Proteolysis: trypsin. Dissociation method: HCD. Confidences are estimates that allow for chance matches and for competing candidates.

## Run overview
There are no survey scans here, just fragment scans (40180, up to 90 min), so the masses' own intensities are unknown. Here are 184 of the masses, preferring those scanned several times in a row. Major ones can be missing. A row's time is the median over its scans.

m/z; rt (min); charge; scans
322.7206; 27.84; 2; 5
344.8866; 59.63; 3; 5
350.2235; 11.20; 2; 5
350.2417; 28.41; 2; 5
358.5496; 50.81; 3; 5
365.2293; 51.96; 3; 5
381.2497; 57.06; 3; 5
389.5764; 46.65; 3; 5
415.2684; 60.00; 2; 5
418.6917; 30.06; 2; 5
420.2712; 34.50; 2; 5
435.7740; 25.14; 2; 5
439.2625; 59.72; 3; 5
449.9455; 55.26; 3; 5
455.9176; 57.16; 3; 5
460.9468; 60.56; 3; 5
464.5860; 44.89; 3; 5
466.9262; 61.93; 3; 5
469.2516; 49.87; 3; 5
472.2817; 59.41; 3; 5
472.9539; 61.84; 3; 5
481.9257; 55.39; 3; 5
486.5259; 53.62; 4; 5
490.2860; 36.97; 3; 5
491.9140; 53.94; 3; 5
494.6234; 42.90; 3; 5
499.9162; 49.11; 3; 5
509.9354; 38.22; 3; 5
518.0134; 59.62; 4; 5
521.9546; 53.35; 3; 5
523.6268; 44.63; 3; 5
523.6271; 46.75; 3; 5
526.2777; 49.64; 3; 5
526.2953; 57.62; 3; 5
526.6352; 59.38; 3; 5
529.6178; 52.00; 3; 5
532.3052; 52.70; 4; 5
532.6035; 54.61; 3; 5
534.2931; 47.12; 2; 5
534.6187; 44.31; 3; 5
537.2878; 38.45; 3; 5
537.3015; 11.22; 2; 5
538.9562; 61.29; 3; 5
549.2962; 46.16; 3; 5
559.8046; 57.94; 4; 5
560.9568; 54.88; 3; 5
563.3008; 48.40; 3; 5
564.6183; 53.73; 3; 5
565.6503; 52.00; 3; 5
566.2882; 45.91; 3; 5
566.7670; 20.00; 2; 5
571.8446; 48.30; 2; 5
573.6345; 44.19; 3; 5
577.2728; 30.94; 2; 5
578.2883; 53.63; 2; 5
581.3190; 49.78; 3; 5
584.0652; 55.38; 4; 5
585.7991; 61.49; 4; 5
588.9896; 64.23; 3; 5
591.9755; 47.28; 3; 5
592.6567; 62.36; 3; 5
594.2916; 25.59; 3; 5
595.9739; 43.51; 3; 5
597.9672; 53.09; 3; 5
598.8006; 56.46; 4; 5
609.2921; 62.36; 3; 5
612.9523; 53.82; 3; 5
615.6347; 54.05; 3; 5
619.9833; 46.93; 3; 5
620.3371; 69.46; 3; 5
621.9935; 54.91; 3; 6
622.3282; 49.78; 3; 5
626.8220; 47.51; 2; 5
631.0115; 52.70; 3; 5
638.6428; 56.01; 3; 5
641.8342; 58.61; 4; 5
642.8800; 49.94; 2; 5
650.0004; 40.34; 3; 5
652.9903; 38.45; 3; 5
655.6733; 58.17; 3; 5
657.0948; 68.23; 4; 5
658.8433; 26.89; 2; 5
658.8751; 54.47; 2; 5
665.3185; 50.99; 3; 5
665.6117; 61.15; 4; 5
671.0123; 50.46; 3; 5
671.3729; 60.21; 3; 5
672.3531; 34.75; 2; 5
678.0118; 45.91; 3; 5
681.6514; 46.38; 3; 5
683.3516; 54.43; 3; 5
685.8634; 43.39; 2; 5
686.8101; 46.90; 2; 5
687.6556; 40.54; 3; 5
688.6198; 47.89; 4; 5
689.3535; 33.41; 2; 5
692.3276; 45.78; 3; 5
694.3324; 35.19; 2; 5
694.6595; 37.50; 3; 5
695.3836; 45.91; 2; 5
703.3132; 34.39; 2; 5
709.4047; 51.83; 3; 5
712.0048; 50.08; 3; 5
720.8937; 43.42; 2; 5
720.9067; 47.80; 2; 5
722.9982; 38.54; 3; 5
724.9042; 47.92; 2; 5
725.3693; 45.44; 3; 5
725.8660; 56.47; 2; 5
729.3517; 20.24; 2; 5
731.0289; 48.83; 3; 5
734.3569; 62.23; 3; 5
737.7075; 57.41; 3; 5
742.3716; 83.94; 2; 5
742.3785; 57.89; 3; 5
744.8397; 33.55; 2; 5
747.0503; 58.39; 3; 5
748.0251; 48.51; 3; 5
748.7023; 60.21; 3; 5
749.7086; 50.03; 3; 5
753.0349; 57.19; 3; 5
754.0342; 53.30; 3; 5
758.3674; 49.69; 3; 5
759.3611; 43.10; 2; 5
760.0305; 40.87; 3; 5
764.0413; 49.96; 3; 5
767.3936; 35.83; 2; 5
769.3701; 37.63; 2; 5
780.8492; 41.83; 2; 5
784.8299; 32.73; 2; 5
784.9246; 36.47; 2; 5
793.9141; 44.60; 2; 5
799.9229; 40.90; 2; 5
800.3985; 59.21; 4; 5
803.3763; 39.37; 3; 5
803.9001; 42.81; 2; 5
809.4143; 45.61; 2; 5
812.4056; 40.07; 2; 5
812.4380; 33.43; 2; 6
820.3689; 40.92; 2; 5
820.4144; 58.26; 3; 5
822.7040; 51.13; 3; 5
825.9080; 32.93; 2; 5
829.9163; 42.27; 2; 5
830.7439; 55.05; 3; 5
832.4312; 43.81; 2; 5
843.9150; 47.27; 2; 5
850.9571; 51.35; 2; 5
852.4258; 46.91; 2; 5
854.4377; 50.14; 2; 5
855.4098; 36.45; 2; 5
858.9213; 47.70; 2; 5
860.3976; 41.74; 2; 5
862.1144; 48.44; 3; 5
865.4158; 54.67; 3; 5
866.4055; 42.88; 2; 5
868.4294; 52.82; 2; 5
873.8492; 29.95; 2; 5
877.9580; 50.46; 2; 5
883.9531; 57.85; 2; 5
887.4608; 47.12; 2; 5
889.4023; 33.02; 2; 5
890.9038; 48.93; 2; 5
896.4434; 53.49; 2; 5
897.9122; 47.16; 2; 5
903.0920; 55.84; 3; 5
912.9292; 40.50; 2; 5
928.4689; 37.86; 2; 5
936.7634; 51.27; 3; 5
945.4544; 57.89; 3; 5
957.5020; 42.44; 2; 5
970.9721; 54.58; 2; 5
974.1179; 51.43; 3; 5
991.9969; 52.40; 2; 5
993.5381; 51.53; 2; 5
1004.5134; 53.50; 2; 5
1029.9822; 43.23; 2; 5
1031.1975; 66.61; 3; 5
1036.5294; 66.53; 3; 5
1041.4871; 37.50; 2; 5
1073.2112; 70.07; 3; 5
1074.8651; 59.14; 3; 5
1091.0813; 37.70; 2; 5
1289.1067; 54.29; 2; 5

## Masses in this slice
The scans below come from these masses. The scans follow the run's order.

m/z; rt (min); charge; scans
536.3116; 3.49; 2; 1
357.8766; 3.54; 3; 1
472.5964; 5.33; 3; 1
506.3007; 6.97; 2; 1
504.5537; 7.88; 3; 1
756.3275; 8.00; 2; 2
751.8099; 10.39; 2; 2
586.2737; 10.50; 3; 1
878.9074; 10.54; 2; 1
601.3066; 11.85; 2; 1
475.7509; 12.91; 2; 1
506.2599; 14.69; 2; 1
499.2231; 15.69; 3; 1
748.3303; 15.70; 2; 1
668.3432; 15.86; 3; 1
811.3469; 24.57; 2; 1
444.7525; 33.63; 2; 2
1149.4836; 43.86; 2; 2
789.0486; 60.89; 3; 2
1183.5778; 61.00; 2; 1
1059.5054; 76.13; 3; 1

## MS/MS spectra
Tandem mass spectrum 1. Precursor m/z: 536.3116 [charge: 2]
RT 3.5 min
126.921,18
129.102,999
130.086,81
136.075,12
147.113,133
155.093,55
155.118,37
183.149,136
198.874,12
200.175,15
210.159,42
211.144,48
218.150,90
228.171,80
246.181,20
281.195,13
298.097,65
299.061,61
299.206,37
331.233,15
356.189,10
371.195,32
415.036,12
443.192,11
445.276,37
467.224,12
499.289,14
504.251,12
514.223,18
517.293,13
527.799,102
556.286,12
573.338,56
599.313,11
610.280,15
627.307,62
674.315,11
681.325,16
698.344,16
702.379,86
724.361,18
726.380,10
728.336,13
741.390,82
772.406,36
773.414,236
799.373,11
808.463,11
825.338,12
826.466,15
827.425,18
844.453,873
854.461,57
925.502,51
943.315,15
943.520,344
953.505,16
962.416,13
Proposed sequence: KVAAEQNLAK
P(correct): 0.99
Fragment annotation: {"129.102": "y1-H2O", "130.086": "y1-NH3", "147.113": "y1", "200.175": "a2", "210.159": "b2-H2O", "211.144": "b2-NH3", "218.150": "y2", "228.171": "b2", "281.195": "b3-H2O", "299.206": "b3", "331.233": "y3", "371.195": "b7++", "445.276": "y4", "499.289": "b5", "527.799": "prec-NH3++", "573.338": "y5", "702.379": "y6", "724.361": "b7-NH3", "741.390": "b7", "773.414": "y7", "827.425": "y8-NH3", "844.453": "y8", "854.461": "b8", "925.502": "b9", "943.520": "y9"}

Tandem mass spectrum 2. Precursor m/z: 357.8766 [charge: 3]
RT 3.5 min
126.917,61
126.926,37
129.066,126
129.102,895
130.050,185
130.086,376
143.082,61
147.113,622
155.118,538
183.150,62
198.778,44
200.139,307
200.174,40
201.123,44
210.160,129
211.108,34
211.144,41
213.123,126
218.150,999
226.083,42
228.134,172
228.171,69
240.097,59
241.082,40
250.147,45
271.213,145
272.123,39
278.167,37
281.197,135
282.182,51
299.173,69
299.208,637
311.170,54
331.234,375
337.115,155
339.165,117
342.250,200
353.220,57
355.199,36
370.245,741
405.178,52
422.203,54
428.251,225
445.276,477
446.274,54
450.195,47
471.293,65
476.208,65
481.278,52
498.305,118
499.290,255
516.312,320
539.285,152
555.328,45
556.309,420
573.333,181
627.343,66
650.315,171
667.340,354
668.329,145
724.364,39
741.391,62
Same neutral mass as scan 1, at another charge and at about the same time. The peaks in common include scan 1's b3, b5, b7, y1, y2, y3, y4 and y5.
Proposed sequence: KVAAEQNLAK
P(correct): 0.99
Fragment annotation: {"129.102": "y1-H2O", "130.086": "y1-NH3", "143.082": "internal-AA", "147.113": "y1", "200.139": "y2-H2O", "200.174": "a2", "201.123": "y2-NH3", "210.160": "b2-H2O", "211.144": "b2-NH3", "218.150": "y2", "228.134": "internal-NL", "228.171": "b2", "250.147": "b5++", "271.213": "a3", "272.123": "internal-AAE", "281.197": "b3-H2O", "282.182": "b3-NH3", "299.173": "internal-NLA", "299.208": "b3", "331.234": "y3", "342.250": "a4", "353.220": "b4-NH3", "370.245": "b4", "428.251": "y4-NH3", "445.276": "y4", "471.293": "a5", "481.278": "b5-H2O", "499.290": "b5", "556.309": "y5-NH3", "573.333": "y5", "627.343": "b6", "724.364": "b7-NH3", "741.391": "b7"}

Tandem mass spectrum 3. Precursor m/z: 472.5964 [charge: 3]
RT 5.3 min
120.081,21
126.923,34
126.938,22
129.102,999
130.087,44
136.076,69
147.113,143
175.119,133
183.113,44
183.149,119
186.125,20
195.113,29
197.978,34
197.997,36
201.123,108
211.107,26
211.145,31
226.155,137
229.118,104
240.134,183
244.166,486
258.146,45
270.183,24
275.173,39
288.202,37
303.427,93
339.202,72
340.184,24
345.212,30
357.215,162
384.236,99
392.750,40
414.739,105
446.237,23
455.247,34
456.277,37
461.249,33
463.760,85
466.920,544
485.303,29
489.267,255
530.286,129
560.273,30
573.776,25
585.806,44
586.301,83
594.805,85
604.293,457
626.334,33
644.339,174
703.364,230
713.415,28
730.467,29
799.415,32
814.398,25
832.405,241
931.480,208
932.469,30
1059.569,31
Proposed sequence: KVEKVEVDGSTPK
P(correct): 0.75
Fragment annotation: {"129.102": "y1-H2O", "130.087": "y1-NH3", "147.113": "y1", "201.123": "internal-VE-CO", "211.107": "internal-VE-H2O", "211.145": "b2-NH3", "226.155": "y2-H2O", "229.118": "internal-VE", "240.134": "internal-EK-H2O", "244.166": "y2", "258.146": "internal-EK", "339.202": "b3-H2O", "340.184": "b3-NH3", "345.212": "y3", "357.215": "b3", "455.247": "b8-H2O++", "466.920": "prec-NH3+++", "485.303": "b4", "489.267": "y5", "530.286": "y10++", "585.806": "y11-H2O++", "586.301": "y11-NH3++", "594.805": "y11++", "604.293": "y6", "626.334": "b12-H2O++", "644.339": "y12++", "703.364": "y7", "713.415": "b6", "814.398": "y8-H2O", "832.405": "y8", "931.480": "y9", "1059.569": "y10"}

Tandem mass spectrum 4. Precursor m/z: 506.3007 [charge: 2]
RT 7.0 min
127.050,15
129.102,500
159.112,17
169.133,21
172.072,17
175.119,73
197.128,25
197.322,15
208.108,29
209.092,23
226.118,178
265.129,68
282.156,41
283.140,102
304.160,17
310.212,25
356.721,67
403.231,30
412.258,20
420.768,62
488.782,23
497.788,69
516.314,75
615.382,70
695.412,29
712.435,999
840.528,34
Proposed sequence: GNKPVLVER
P(correct): 0.99
Fragment annotation: {"169.133": "internal-PV-CO", "172.072": "b2", "175.119": "y1", "197.128": "internal-PV", "282.156": "b3-H2O", "283.140": "b3-NH3", "304.160": "y2", "310.212": "internal-PVL", "356.721": "y6++", "403.231": "y3", "412.258": "y7-NH3++", "420.768": "y7++", "497.788": "prec-NH3++", "516.314": "y4", "615.382": "y5", "695.412": "y6-NH3", "712.435": "y6", "840.528": "y7"}

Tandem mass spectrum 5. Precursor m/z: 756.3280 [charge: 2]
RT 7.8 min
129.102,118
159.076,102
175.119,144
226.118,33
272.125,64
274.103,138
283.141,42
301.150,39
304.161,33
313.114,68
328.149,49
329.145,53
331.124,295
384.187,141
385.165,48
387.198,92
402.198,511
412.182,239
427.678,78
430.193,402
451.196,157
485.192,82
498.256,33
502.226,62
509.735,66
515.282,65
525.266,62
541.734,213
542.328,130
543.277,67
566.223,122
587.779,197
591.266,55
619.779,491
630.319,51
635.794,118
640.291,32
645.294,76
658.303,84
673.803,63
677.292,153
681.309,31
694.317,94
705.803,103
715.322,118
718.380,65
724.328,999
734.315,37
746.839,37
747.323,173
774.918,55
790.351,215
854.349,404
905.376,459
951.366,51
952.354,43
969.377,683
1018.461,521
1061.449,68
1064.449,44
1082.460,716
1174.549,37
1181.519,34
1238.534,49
Proposed sequence: TGDGVIDC(+57.02)KDM(+15.99)ER
P(correct): 0.99
Fragment annotation: {"159.076": "b2", "175.119": "y1", "272.125": "internal-DGV", "274.103": "b3", "304.161": "y2", "313.114": "b4-H2O", "329.145": "internal-GDGV", "331.124": "b4", "387.198": "y3-CH4SO", "402.198": "a5", "412.182": "b5-H2O", "427.678": "y6++", "430.193": "b5", "451.196": "y3", "485.192": "y7++", "502.226": "y4-CH4SO", "509.735": "y8-CH4SO++", "515.282": "a6", "525.266": "b6-H2O", "541.734": "y8++", "543.277": "b6", "566.223": "y4", "587.779": "y10-CH4SO++", "591.266": "y9++", "619.779": "y10++", "630.319": "y5-CH4SO", "640.291": "b7-H2O", "645.294": "y11-CH4SO++", "658.303": "b7", "673.803": "y12-CH4SO++", "677.292": "y11++", "694.317": "y5", "705.803": "y12++", "724.328": "prec-CH4SO++", "747.323": "prec-H2O++", "790.351": "y6-CH4SO", "854.349": "y6", "905.376": "y7-CH4SO", "951.366": "y7-H2O", "952.354": "y7-NH3", "969.377": "y7", "1018.461": "y8-CH4SO", "1061.449": "b10", "1064.449": "y8-H2O", "1082.460": "y8", "1174.549": "y10-CH4SO", "1181.519": "y9"}

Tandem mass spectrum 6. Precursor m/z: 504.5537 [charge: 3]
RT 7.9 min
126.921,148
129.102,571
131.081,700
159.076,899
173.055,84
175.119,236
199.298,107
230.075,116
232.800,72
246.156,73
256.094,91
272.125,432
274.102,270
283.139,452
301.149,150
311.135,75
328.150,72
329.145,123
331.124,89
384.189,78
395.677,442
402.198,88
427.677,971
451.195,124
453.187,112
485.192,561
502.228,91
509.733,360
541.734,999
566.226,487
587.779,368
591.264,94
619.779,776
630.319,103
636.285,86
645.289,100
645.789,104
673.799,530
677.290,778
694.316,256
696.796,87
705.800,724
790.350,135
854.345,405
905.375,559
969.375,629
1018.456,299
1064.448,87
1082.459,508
The same neutral mass as scan 5, in a different charge state and at about the same time. Shared peaks include scan 5's y7, y7++, y8, y8++, y9++, y10++, y11++ and y12++.
Proposed sequence: TGDGVIDC(+57.02)KDM(+15.99)ER
P(correct): 0.99
Fragment annotation: {"131.081": "a2", "159.076": "b2", "173.055": "internal-GD", "175.119": "y1", "230.075": "internal-GDG", "256.094": "b3-H2O", "272.125": "internal-DGV", "274.102": "b3", "329.145": "internal-GDGV", "331.124": "b4", "395.677": "y6-CH4SO++", "427.677": "y6++", "451.195": "y3", "485.192": "y7++", "502.228": "y4-CH4SO", "509.733": "y8-CH4SO++", "541.734": "y8++", "566.226": "y4", "587.779": "y10-CH4SO++", "591.264": "y9++", "619.779": "y10++", "630.319": "y5-CH4SO", "645.289": "y11-CH4SO++", "645.789": "y11-CH4SO++ M+1", "673.799": "y12-CH4SO++", "677.290": "y11++", "694.316": "y5", "696.796": "y12-H2O++", "705.800": "y12++", "790.350": "y6-CH4SO", "854.345": "y6", "905.375": "y7-CH4SO", "969.375": "y7", "1018.456": "y8-CH4SO", "1064.448": "y8-H2O", "1082.459": "y8"}

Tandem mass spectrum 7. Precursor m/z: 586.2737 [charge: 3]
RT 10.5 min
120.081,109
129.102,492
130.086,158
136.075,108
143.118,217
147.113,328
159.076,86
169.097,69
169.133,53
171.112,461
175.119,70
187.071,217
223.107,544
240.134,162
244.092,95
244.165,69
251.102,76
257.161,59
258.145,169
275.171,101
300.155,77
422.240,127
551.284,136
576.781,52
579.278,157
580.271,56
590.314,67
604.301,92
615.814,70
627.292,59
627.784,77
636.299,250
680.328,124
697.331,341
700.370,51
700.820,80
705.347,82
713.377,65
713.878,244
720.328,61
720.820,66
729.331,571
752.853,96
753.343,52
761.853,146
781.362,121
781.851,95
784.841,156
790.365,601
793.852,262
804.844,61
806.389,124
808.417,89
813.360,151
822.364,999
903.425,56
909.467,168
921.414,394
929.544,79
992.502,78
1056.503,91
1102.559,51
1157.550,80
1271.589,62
Proposed sequence: LGEGENTM(+15.99)TKEEFQK
P(correct): 0.99
Fragment annotation: {"120.081": "F immonium", "129.102": "y1-H2O", "130.086": "y1-NH3", "143.118": "a2", "147.113": "y1", "159.076": "internal-GE-CO", "171.112": "b2", "187.071": "internal-GE", "244.092": "internal-EN", "257.161": "y2-H2O", "258.145": "y2-NH3", "275.171": "y2", "300.155": "b3", "422.240": "y3", "551.284": "y4", "579.278": "y9++", "580.271": "prec-H2O+++", "604.301": "y10-CH4SO++", "627.292": "y10-H2O++", "627.784": "y10-NH3++", "636.299": "y10++", "680.328": "y5", "697.331": "y12-CH4SO++", "700.820": "y11++", "720.328": "y12-H2O++", "720.820": "y12-NH3++", "729.331": "y12++", "761.853": "y13-CH4SO++", "784.841": "y13-H2O++", "790.365": "y14-CH4SO++", "793.852": "y13++", "808.417": "y6", "813.360": "y14-H2O++", "822.364": "y14++", "909.467": "y7", "992.502": "y8-CH4SO", "1056.503": "y8", "1157.550": "y9", "1271.589": "y10"}

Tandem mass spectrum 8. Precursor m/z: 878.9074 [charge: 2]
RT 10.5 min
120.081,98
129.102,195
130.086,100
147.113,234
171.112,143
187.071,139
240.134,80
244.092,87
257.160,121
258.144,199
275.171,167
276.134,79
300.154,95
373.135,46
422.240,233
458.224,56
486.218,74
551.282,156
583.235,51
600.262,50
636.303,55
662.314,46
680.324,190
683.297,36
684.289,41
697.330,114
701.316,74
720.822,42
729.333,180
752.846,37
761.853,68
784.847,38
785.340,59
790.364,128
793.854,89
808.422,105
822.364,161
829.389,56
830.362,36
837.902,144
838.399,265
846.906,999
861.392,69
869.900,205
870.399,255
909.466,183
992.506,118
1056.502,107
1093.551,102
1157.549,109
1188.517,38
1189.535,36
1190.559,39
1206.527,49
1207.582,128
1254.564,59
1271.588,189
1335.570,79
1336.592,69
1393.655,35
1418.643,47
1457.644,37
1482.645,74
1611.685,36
The same neutral mass as scan 7, in a different charge state and at about the same time. The peaks in common include scan 7's y7, y8, y9, y10, y10++, y12++, y13++ and y14++.
Proposed sequence: LGEGENTM(+15.99)TKEEFQK
P(correct): 0.99
Fragment annotation: {"120.081": "F immonium", "129.102": "y1-H2O", "130.086": "y1-NH3", "147.113": "y1", "171.112": "b2", "187.071": "internal-GE", "244.092": "internal-EN", "257.160": "y2-H2O", "258.144": "y2-NH3", "275.171": "y2", "276.134": "internal-FQ", "300.154": "b3", "373.135": "internal-GEGE", "422.240": "y3", "458.224": "a5", "486.218": "b5", "551.282": "y4", "583.235": "b6-NH3", "600.262": "b6", "636.303": "y10++", "662.314": "y5-H2O", "680.324": "y5", "683.297": "b7-H2O", "684.289": "b7-NH3", "697.330": "y12-CH4SO++", "701.316": "b7", "720.822": "y12-NH3++", "729.333": "y12++", "761.853": "y13-CH4SO++", "784.847": "y13-H2O++", "785.340": "y13-NH3++", "790.364": "y14-CH4SO++", "793.854": "y13++", "808.422": "y6", "822.364": "y14++", "846.906": "prec-CH4SO++", "869.900": "prec-H2O++", "870.399": "prec-NH3++", "909.466": "y7", "992.506": "y8-CH4SO", "1056.502": "y8", "1093.551": "y9-CH4SO", "1157.549": "y9", "1188.517": "b11-H2O", "1206.527": "b11", "1254.564": "y10-NH3", "1271.588": "y10", "1335.570": "b12", "1393.655": "y12-CH4SO", "1418.643": "b13-CH4SO", "1457.644": "y12", "1482.645": "b13"}

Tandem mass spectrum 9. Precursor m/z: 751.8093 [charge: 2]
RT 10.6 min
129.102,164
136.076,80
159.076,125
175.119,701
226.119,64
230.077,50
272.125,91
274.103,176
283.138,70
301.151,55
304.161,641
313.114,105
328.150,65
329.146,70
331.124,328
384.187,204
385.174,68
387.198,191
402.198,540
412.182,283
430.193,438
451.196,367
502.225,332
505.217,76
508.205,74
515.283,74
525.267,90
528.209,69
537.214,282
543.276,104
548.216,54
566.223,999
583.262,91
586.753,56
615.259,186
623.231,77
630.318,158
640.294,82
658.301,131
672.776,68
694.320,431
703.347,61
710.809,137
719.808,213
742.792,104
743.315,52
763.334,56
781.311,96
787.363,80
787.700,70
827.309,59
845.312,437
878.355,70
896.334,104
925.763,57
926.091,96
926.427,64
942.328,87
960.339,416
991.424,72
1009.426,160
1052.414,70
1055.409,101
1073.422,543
Against scan 6, this peptide measures about 9.04 Da lighter. Shared peaks include scan 6's b2, b3, b4, y1, y3, y4 and y5. Shifted by that mass, divided by the ion's charge: scan 6's y6 to 845.312, y7 to 960.339, y8 to 1073.422, y8++ to 537.214, y9++ to 586.753.
Proposed sequence: TGDGVIDC(+47.98)KDM(+15.99)ER
P(correct): 0.90
Fragment annotation: {"159.076": "b2", "175.119": "y1", "230.077": "internal-GDG", "272.125": "internal-DGV", "274.103": "b3", "304.161": "y2", "313.114": "b4-H2O", "329.146": "internal-GDGV", "331.124": "b4", "387.198": "y3-CH4SO", "402.198": "a5", "412.182": "b5-H2O", "430.193": "b5", "451.196": "y3", "502.225": "y4-CH4SO", "505.217": "y8-CH4SO++", "508.205": "internal-IDC(+47.98)K", "515.283": "a6", "525.267": "b6-H2O", "528.209": "y8-H2O++", "537.214": "y8++", "543.276": "b6", "548.216": "y4-H2O", "566.223": "y4", "583.262": "y10-CH4SO++", "586.753": "y9++", "615.259": "y10++", "630.318": "y5-CH4SO", "640.294": "b7-H2O", "658.301": "b7", "672.776": "y11++", "694.320": "y5", "719.808": "prec-CH4SO++", "781.311": "y6-CH4SO", "845.312": "y6", "896.334": "y7-CH4SO", "942.328": "y7-H2O", "960.339": "y7", "1009.426": "y8-CH4SO", "1052.414": "b10", "1055.409": "y8-H2O", "1073.422": "y8"}

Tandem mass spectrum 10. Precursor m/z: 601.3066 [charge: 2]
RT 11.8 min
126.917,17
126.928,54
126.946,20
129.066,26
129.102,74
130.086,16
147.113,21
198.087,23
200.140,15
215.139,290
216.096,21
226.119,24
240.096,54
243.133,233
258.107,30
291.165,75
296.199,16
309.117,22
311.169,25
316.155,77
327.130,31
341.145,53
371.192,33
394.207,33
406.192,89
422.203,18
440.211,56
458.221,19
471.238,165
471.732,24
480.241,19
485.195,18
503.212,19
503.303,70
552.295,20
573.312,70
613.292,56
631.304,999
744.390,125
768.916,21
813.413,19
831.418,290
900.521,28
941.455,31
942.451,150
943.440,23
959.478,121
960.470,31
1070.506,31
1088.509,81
Proposed sequence: IEQSLPQDGSK
P(correct): 0.99
Fragment annotation: {"129.102": "y1-H2O", "130.086": "y1-NH3", "147.113": "y1", "198.087": "internal-QS-H2O", "215.139": "a2", "216.096": "internal-QS", "226.119": "internal-PQ", "240.096": "internal-EQ-H2O", "243.133": "b2", "258.107": "internal-EQ", "291.165": "y3", "316.155": "y6++", "341.145": "internal-PQD", "371.192": "b3", "406.192": "y4", "440.211": "b4-H2O", "458.221": "b4", "471.238": "y9-H2O++", "471.732": "y9-NH3++", "480.241": "y9++", "485.195": "internal-PQDGS", "613.292": "y6-H2O", "631.304": "y6", "744.390": "y7", "813.413": "y8-H2O", "831.418": "y8", "942.451": "y9-NH3", "959.478": "y9", "1070.506": "y10-H2O", "1088.509": "y10"}

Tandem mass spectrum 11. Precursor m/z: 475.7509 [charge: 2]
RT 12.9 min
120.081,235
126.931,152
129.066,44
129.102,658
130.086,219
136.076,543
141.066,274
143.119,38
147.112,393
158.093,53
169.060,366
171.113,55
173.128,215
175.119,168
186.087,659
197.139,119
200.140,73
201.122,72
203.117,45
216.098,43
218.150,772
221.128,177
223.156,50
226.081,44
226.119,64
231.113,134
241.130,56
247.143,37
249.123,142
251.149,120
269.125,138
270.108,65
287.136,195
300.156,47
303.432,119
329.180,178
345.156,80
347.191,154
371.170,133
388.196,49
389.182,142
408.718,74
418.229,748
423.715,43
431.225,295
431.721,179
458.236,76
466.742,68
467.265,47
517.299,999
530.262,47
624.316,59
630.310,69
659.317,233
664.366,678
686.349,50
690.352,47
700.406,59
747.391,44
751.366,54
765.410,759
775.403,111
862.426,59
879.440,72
Proposed sequence: ANTFVAEAK
P(correct): 0.99
Fragment annotation: {"120.081": "F immonium", "129.102": "y1-H2O", "130.086": "y1-NH3", "143.119": "internal-VA-CO", "147.112": "y1", "158.093": "a2", "169.060": "b2-NH3", "171.113": "internal-VA", "186.087": "b2", "200.140": "y2-H2O", "201.122": "y2-NH3", "216.098": "internal-NT", "218.150": "y2", "221.128": "internal-TF-CO", "231.113": "internal-TF-H2O", "247.143": "internal-FV", "249.123": "internal-TF", "269.125": "b3-H2O", "270.108": "b3-NH3", "287.136": "b3", "300.156": "internal-VAE", "329.180": "y3-H2O", "347.191": "y3", "418.229": "y4", "431.225": "y8-H2O++", "431.721": "y8-NH3++", "466.742": "prec-H2O++", "517.299": "y5", "664.366": "y6", "765.410": "y7", "862.426": "y8-NH3"}

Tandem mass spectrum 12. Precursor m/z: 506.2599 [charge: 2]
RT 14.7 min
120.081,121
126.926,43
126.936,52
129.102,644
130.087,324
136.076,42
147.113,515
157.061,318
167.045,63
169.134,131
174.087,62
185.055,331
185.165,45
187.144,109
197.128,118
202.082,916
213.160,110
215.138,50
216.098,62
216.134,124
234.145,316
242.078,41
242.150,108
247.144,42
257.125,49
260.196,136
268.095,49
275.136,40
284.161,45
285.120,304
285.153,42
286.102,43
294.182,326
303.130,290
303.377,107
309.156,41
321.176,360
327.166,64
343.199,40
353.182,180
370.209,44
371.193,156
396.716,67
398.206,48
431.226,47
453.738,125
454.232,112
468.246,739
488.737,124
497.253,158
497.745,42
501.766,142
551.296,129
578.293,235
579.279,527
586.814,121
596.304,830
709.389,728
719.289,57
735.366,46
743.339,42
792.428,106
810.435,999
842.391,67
Proposed sequence: SNTLQFSSK
P(correct): 0.99
Fragment annotation: {"120.081": "F immonium", "129.102": "y1-H2O", "130.087": "y1-NH3", "147.113": "y1", "174.087": "a2", "185.055": "b2-NH3", "187.144": "internal-TL-CO", "197.128": "internal-TL-H2O", "202.082": "b2", "215.138": "internal-TL", "216.098": "internal-NT", "216.134": "y2-H2O", "234.145": "y2", "242.150": "internal-LQ", "275.136": "a3", "285.120": "b3-H2O", "286.102": "b3-NH3", "303.130": "b3", "321.176": "y3", "343.199": "internal-TLQ", "396.716": "y7-H2O++", "398.206": "b4-H2O", "453.738": "y8-H2O++", "454.232": "y8-NH3++", "468.246": "y4", "497.253": "prec-H2O++", "497.745": "prec-NH3++", "578.293": "y5-H2O", "579.279": "y5-NH3", "596.304": "y5", "709.389": "y6", "792.428": "y7-H2O", "810.435": "y7"}

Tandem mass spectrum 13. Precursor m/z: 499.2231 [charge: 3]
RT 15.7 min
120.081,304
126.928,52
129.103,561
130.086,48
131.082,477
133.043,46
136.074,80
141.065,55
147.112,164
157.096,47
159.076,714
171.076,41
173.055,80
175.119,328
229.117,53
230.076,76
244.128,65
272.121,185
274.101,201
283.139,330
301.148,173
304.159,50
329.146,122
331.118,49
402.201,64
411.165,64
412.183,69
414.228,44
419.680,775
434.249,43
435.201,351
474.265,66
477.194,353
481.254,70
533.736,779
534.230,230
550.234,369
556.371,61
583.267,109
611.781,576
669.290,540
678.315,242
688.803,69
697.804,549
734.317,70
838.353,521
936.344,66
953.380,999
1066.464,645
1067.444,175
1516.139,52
Against scan 6, the neutral mass is about 15.99 Da lighter. Recurring here: scan 6's b2, b3 and y1. Moved by the same mass, divided by the ion's charge: scan 6's y3 to 435.201, y4 to 550.234, y6 to 838.353, y6++ to 419.680, y7 to 953.380.
Proposed sequence: TGDGVIDC(+57.02)KDMER
P(correct): 0.99
Fragment annotation: {"129.103": "internal-GV-CO", "131.082": "a2", "133.043": "C(cam) immonium", "141.065": "b2-H2O", "157.096": "internal-GV", "159.076": "b2", "173.055": "internal-GD", "175.119": "y1", "229.117": "internal-ID", "230.076": "internal-GDG", "244.128": "internal-KD", "274.101": "b3", "304.159": "y2", "329.146": "internal-GDGV", "411.165": "y6-NH3++", "412.183": "b5-H2O", "419.680": "y6++", "435.201": "y3", "477.194": "y7++", "533.736": "y8++", "550.234": "y4", "583.267": "y9++", "611.781": "y10++", "669.290": "y11++", "688.803": "y12-H2O++", "697.804": "y12++", "838.353": "y6", "953.380": "y7", "1066.464": "y8"}

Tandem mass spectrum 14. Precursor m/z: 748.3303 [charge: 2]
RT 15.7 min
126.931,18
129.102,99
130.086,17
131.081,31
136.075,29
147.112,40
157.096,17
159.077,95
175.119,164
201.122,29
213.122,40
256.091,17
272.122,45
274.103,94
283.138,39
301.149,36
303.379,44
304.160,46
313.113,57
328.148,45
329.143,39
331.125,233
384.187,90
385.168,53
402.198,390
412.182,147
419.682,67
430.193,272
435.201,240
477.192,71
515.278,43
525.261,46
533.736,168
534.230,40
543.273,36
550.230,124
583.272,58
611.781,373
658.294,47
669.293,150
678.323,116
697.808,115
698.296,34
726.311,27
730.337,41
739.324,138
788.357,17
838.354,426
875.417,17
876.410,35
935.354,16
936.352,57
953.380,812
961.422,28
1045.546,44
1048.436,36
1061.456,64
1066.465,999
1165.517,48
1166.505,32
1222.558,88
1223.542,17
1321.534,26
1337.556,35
Same neutral mass as scan 13, in a different charge state and at about the same time. Shared peaks include that scan's y7, y7++, y8, y8++, y9++, y10++, y11++ and y12++.
Proposed sequence: TGDGVIDC(+57.02)KDMER
P(correct): 0.99
Fragment annotation: {"129.102": "internal-GV-CO", "131.081": "a2", "157.096": "internal-GV", "159.077": "b2", "175.119": "y1", "256.091": "b3-H2O", "272.122": "internal-DGV", "274.103": "b3", "304.160": "y2", "313.113": "b4-H2O", "329.143": "internal-GDGV", "331.125": "b4", "402.198": "a5", "412.182": "b5-H2O", "419.682": "y6++", "430.193": "b5", "435.201": "y3", "477.192": "y7++", "515.278": "a6", "525.261": "b6-H2O", "533.736": "y8++", "543.273": "b6", "550.230": "y4", "583.272": "y9++", "611.781": "y10++", "658.294": "b7", "669.293": "y11++", "678.323": "y5", "697.808": "y12++", "739.324": "prec-H2O++", "838.354": "y6", "936.352": "y7-NH3", "953.380": "y7", "1061.456": "b10", "1066.465": "y8", "1165.517": "y9", "1222.558": "y10", "1321.534": "b12"}

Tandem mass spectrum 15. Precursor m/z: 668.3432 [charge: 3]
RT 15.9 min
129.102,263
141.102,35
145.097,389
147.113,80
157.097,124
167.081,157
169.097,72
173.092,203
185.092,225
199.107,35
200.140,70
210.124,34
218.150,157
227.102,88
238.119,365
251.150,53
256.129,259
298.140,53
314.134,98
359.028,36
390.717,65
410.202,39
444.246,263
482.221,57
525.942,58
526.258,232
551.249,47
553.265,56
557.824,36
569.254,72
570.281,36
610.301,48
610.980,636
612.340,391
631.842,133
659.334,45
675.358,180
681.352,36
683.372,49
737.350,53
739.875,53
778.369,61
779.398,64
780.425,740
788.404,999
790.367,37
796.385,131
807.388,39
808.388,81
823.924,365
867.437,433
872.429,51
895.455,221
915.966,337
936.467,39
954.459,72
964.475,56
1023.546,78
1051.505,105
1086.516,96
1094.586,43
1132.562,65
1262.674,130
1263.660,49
Proposed sequence: TAPSAPESPAAKDPAPAPEAK
P(correct): 0.99
Fragment annotation: {"129.102": "y1-H2O", "141.102": "internal-AP-CO", "145.097": "a2", "147.113": "y1", "157.097": "internal-PS-CO", "167.081": "internal-PS-H2O", "169.097": "internal-AP", "173.092": "b2", "185.092": "internal-PS", "199.107": "internal-PE-CO", "200.140": "y2-H2O", "218.150": "y2", "227.102": "internal-PE", "238.119": "internal-APS-H2O", "256.129": "internal-APS", "298.140": "internal-APE", "314.134": "internal-PES", "390.717": "y8++", "410.202": "b5-H2O", "444.246": "y4", "482.221": "internal-PSAPE", "553.265": "internal-PESPAA", "569.254": "internal-PSAPES", "610.980": "y19+++", "612.340": "y6", "631.842": "y13++", "675.358": "y14++", "683.372": "y7", "739.875": "y15++", "779.398": "y16-H2O++", "780.425": "y8", "788.404": "y16++", "823.924": "y17++", "867.437": "y18++", "895.455": "y9", "915.966": "y19++", "1023.546": "y10", "1094.586": "y11", "1262.674": "y13"}

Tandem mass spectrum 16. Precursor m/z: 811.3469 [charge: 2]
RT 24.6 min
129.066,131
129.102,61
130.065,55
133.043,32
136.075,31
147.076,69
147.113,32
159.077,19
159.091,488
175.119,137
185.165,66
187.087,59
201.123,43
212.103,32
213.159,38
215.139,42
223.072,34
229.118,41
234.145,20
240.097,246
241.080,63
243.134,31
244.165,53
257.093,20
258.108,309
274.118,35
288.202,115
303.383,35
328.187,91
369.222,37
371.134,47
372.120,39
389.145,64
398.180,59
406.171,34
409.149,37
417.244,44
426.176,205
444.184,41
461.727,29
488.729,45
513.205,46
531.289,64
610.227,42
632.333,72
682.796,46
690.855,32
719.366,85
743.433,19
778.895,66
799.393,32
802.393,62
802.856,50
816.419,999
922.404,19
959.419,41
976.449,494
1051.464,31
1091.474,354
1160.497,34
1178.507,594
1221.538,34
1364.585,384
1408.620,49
Proposed sequence: EQWSDC(+57.02)PSTNEIR
P(correct): 0.99
Fragment annotation: {"133.043": "C(cam) immonium", "159.091": "W immonium", "175.119": "y1", "215.139": "internal-EI-CO", "240.097": "b2-H2O", "241.080": "b2-NH3", "243.134": "internal-EI", "258.108": "b2", "274.118": "internal-WS", "288.202": "y2", "371.134": "internal-WSD-H2O", "389.145": "internal-WSD", "417.244": "y3", "426.176": "b3-H2O", "444.184": "b3", "488.729": "y8++", "513.205": "b4-H2O", "531.289": "y4", "632.333": "y5", "682.796": "y11++", "719.366": "y6", "799.393": "y7-NH3", "816.419": "y7", "959.419": "y8-NH3", "976.449": "y8", "1091.474": "y9", "1160.497": "y10-H2O", "1178.507": "y10", "1364.585": "y11"}

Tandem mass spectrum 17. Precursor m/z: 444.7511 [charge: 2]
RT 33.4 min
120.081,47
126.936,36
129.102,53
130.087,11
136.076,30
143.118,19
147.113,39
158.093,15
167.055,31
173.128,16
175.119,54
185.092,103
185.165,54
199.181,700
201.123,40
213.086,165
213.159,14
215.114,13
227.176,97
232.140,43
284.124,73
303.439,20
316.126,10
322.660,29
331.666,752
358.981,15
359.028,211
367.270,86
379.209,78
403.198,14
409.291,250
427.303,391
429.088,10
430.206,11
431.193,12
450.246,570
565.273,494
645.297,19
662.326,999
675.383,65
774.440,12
Proposed sequence: LIPDAFGR
P(correct): 0.99
Fragment annotation: {"120.081": "F immonium", "158.093": "y1-NH3", "175.119": "y1", "185.092": "internal-PD-CO", "199.181": "a2", "213.086": "internal-PD", "215.114": "y2-NH3", "227.176": "b2", "232.140": "y2", "284.124": "internal-PDA", "322.660": "y6-H2O++", "331.666": "y6++", "379.209": "y3", "431.193": "internal-PDAF", "450.246": "y4", "565.273": "y5", "645.297": "y6-NH3", "662.326": "y6"}

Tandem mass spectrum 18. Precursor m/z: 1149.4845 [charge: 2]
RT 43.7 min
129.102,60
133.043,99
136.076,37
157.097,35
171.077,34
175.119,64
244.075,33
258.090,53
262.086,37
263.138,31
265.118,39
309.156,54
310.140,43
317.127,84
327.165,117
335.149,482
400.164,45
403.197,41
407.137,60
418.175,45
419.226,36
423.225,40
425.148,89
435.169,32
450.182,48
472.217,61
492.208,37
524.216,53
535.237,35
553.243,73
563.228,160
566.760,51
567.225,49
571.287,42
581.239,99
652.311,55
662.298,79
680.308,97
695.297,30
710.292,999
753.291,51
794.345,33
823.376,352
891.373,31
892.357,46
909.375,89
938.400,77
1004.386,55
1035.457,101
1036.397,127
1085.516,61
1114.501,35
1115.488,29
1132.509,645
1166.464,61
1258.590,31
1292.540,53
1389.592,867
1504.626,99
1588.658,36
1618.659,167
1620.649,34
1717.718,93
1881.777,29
Proposed sequence: GVC(+57.02)TYVNDPC(+57.02)PPDIPYDC(+57.02)R
P(correct): 0.99
Fragment annotation: {"129.102": "a2", "133.043": "C(cam) immonium", "136.076": "Y immonium", "157.097": "b2", "175.119": "y1", "244.075": "internal-C(+57.02)T-H2O", "258.090": "internal-PC(+57.02)", "262.086": "internal-C(+57.02)T", "263.138": "internal-YV", "265.118": "internal-TY", "310.140": "internal-PPD", "317.127": "b3", "335.149": "y2", "400.164": "b4-H2O", "407.137": "internal-C(+57.02)TY-H2O", "418.175": "b4", "423.225": "internal-PPDI", "425.148": "internal-C(+57.02)TY", "450.182": "y3", "492.208": "internal-YVND", "524.216": "internal-VC(+57.02)TY", "553.243": "a5", "563.228": "b5-H2O", "566.760": "y9++", "567.225": "internal-PC(+57.02)PPD", "581.239": "b5", "652.311": "a6", "662.298": "b6-H2O", "680.308": "b6", "695.297": "y11++", "710.292": "y5", "794.345": "b7", "823.376": "y6", "891.373": "b8-H2O", "892.357": "b8-NH3", "909.375": "b8", "938.400": "y7", "1035.457": "y8", "1114.501": "y9-H2O", "1115.488": "y9-NH3", "1132.509": "y9", "1166.464": "b10", "1292.540": "y10", "1389.592": "y11", "1504.626": "y12", "1618.659": "y13", "1717.718": "y14"}

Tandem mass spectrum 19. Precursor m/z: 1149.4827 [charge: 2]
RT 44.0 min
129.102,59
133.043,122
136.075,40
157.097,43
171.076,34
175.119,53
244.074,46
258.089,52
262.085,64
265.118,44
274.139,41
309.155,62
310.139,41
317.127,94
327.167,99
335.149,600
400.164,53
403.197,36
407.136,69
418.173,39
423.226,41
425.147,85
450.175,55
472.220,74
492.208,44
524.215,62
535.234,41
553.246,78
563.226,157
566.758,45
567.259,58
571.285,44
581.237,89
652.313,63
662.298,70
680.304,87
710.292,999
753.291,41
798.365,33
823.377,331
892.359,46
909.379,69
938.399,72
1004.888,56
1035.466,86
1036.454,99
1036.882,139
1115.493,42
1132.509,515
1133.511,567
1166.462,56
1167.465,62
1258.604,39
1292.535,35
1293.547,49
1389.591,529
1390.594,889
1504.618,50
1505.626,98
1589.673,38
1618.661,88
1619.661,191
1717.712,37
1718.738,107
Same precursor as scan 18 and at about the same time. Shared peaks include scan 18's y6, y7, y9, y9++, y10, y11, y12 and y13.
Proposed sequence: GVC(+57.02)TYVNDPC(+57.02)PPDIPYDC(+57.02)R
P(correct): 0.99
Fragment annotation: {"129.102": "a2", "133.043": "C(cam) immonium", "136.075": "Y immonium", "157.097": "b2", "175.119": "y1", "244.074": "internal-C(+57.02)T-H2O", "258.089": "internal-PC(+57.02)", "262.085": "internal-C(+57.02)T", "265.118": "internal-TY", "310.139": "internal-PPD", "317.127": "b3", "335.149": "y2", "400.164": "b4-H2O", "407.136": "internal-C(+57.02)TY-H2O", "418.173": "b4", "423.226": "internal-PPDI", "425.147": "internal-C(+57.02)TY", "450.175": "y3", "492.208": "internal-YVND", "524.215": "internal-VC(+57.02)TY", "553.246": "a5", "563.226": "b5-H2O", "566.758": "y9++", "567.259": "y9++ M+1", "581.237": "b5", "652.313": "a6", "662.298": "b6-H2O", "680.304": "b6", "710.292": "y5", "823.377": "y6", "909.379": "b8", "938.399": "y7", "1132.509": "y9", "1133.511": "y9 M+1", "1166.462": "b10", "1167.465": "b10 M+1", "1292.535": "y10", "1293.547": "y10 M+1", "1389.591": "y11", "1390.594": "y11 M+1", "1504.618": "y12", "1618.661": "y13"}

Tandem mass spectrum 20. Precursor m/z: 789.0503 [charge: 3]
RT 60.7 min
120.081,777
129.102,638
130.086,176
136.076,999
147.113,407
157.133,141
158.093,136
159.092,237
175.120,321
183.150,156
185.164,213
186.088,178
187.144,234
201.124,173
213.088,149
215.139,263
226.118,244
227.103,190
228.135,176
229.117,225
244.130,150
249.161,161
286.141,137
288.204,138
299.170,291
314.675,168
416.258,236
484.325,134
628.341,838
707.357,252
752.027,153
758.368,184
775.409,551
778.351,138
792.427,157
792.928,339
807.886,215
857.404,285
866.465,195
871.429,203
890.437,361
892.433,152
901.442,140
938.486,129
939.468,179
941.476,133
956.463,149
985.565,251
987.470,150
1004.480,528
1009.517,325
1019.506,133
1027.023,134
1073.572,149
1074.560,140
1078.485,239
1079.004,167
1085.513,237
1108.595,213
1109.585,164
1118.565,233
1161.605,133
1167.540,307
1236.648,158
Proposed sequence: NALAQETEVELYNDFPDQIR
P(correct): 0.99
Fragment annotation: {"120.081": "F immonium", "136.076": "Y immonium", "158.093": "a2", "175.120": "y1", "186.088": "b2", "201.124": "internal-EV-CO", "213.088": "internal-PD", "229.117": "internal-EV", "288.204": "y2", "299.170": "b3", "314.675": "y5++", "416.258": "y3", "628.341": "y5", "775.409": "y6", "857.404": "b8", "890.437": "y7", "956.463": "b9", "987.470": "y8-NH3", "1004.480": "y8", "1085.513": "b10", "1167.540": "y9"}

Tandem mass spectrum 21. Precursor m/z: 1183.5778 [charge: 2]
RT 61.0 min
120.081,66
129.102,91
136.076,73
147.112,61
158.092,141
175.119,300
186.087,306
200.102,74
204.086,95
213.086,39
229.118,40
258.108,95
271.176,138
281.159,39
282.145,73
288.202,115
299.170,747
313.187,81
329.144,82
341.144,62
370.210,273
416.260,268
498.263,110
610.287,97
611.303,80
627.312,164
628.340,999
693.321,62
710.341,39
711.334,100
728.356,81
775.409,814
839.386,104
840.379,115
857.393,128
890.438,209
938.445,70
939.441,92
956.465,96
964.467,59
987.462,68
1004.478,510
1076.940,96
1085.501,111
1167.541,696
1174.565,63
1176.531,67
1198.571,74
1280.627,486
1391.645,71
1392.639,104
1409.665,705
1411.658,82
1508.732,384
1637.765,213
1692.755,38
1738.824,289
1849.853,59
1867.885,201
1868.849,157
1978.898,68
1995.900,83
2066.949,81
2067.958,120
Proposed sequence: NALAQETEVELYNDFPDQIR isolated at M+1
P(correct): 0.99
Fragment annotation: {"120.081": "F immonium", "136.076": "Y immonium", "158.092": "a2", "175.119": "y1", "186.087": "b2", "200.102": "internal-AQ", "213.086": "internal-PD", "229.118": "internal-EV", "258.108": "internal-QE", "271.176": "a3", "281.159": "b3-H2O", "282.145": "b3-NH3", "288.202": "y2", "299.170": "b3", "313.187": "internal-LAQ", "329.144": "internal-AQE", "341.144": "internal-PDQ", "370.210": "b4", "416.260": "y3", "498.263": "b5", "610.287": "b6-NH3", "627.312": "b6", "628.340": "y5", "710.341": "b7-H2O", "711.334": "b7-NH3", "728.356": "b7", "775.409": "y6", "839.386": "b8-H2O", "840.379": "b8-NH3", "857.393": "b8", "890.438": "y7", "938.445": "b9-H2O", "939.441": "b9-NH3", "956.465": "b9", "987.462": "y8-NH3", "1004.478": "y8", "1085.501": "b10", "1167.541": "y9", "1174.565": "prec-NH3++", "1280.627": "y10", "1391.645": "y11-H2O", "1392.639": "y11-NH3", "1409.665": "y11", "1508.732": "y12", "1637.765": "y13", "1738.824": "y14", "1849.853": "y15-H2O", "1867.885": "y15", "1978.898": "y16-NH3", "2066.949": "y17", "2067.958": "y17 M+1"}

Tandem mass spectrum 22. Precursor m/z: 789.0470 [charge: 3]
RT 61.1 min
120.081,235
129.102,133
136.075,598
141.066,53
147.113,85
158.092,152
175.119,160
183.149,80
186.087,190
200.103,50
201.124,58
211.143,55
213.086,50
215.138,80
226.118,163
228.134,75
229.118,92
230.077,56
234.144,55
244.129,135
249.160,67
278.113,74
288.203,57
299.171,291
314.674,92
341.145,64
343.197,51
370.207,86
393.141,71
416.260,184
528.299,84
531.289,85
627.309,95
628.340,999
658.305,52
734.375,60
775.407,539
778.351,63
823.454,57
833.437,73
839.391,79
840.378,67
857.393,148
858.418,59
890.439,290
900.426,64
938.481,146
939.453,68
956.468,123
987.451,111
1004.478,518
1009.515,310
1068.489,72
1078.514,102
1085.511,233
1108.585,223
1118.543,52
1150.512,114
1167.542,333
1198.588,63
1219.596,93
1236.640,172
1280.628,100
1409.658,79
Same precursor as scan 20 and at about the same time. Recurring here: that scan's y2, y3, y5, y5++, y6, y7, y8 and y9.
Proposed sequence: NALAQETEVELYNDFPDQIR
P(correct): 0.99
Fragment annotation: {"120.081": "F immonium", "136.075": "Y immonium", "158.092": "a2", "175.119": "y1", "186.087": "b2", "200.103": "internal-AQ", "201.124": "internal-EV-CO", "213.086": "internal-PD", "229.118": "internal-EV", "230.077": "internal-ND", "278.113": "internal-YN", "288.203": "y2", "299.171": "b3", "314.674": "y5++", "341.145": "internal-PDQ", "370.207": "b4", "393.141": "internal-YND", "416.260": "y3", "531.289": "y4", "627.309": "b6", "628.340": "y5", "775.407": "y6", "839.391": "b8-H2O", "840.378": "b8-NH3", "857.393": "b8", "890.439": "y7", "956.468": "b9", "987.451": "y8-NH3", "1004.478": "y8", "1068.489": "b10-NH3", "1085.511": "b10", "1150.512": "y9-NH3", "1167.542": "y9", "1198.588": "b11", "1280.628": "y10", "1409.658": "y11"}

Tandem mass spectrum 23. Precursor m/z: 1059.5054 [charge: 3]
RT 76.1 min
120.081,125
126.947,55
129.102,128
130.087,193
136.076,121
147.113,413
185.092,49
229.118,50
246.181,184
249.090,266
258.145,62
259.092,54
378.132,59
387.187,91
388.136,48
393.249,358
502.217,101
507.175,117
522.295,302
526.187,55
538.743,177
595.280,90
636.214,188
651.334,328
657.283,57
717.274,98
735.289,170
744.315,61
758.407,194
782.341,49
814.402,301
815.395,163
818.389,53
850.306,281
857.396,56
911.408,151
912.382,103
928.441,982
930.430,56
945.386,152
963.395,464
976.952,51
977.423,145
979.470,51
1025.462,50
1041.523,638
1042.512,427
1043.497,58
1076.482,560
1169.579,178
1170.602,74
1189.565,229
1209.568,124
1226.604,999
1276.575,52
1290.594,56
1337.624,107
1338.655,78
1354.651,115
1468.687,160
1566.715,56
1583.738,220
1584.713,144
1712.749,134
Proposed sequence: no peptide assigned

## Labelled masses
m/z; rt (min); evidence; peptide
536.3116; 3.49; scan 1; KVAAEQNLAK
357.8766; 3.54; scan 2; KVAAEQNLAK
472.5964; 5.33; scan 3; KVEKVEVDGSTPK (uncertain)
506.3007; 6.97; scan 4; GNKPVLVER
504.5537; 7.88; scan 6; TGDGVIDC(+57.02)KDM(+15.99)ER
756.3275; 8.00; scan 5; TGDGVIDC(+57.02)KDM(+15.99)ER
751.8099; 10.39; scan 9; TGDGVIDC(+47.98)KDM(+15.99)ER
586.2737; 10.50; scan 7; LGEGENTM(+15.99)TKEEFQK
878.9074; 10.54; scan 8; LGEGENTM(+15.99)TKEEFQK
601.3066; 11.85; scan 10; IEQSLPQDGSK
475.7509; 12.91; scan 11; ANTFVAEAK
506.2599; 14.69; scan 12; SNTLQFSSK
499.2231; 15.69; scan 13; TGDGVIDC(+57.02)KDMER
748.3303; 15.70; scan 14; TGDGVIDC(+57.02)KDMER
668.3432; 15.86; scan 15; TAPSAPESPAAKDPAPAPEAK
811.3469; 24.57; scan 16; EQWSDC(+57.02)PSTNEIR
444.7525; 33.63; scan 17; LIPDAFGR
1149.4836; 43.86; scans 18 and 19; GVC(+57.02)TYVNDPC(+57.02)PPDIPYDC(+57.02)R
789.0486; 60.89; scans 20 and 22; NALAQETEVELYNDFPDQIR
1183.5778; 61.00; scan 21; NALAQETEVELYNDFPDQIR isolated at M+1
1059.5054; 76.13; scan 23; unknown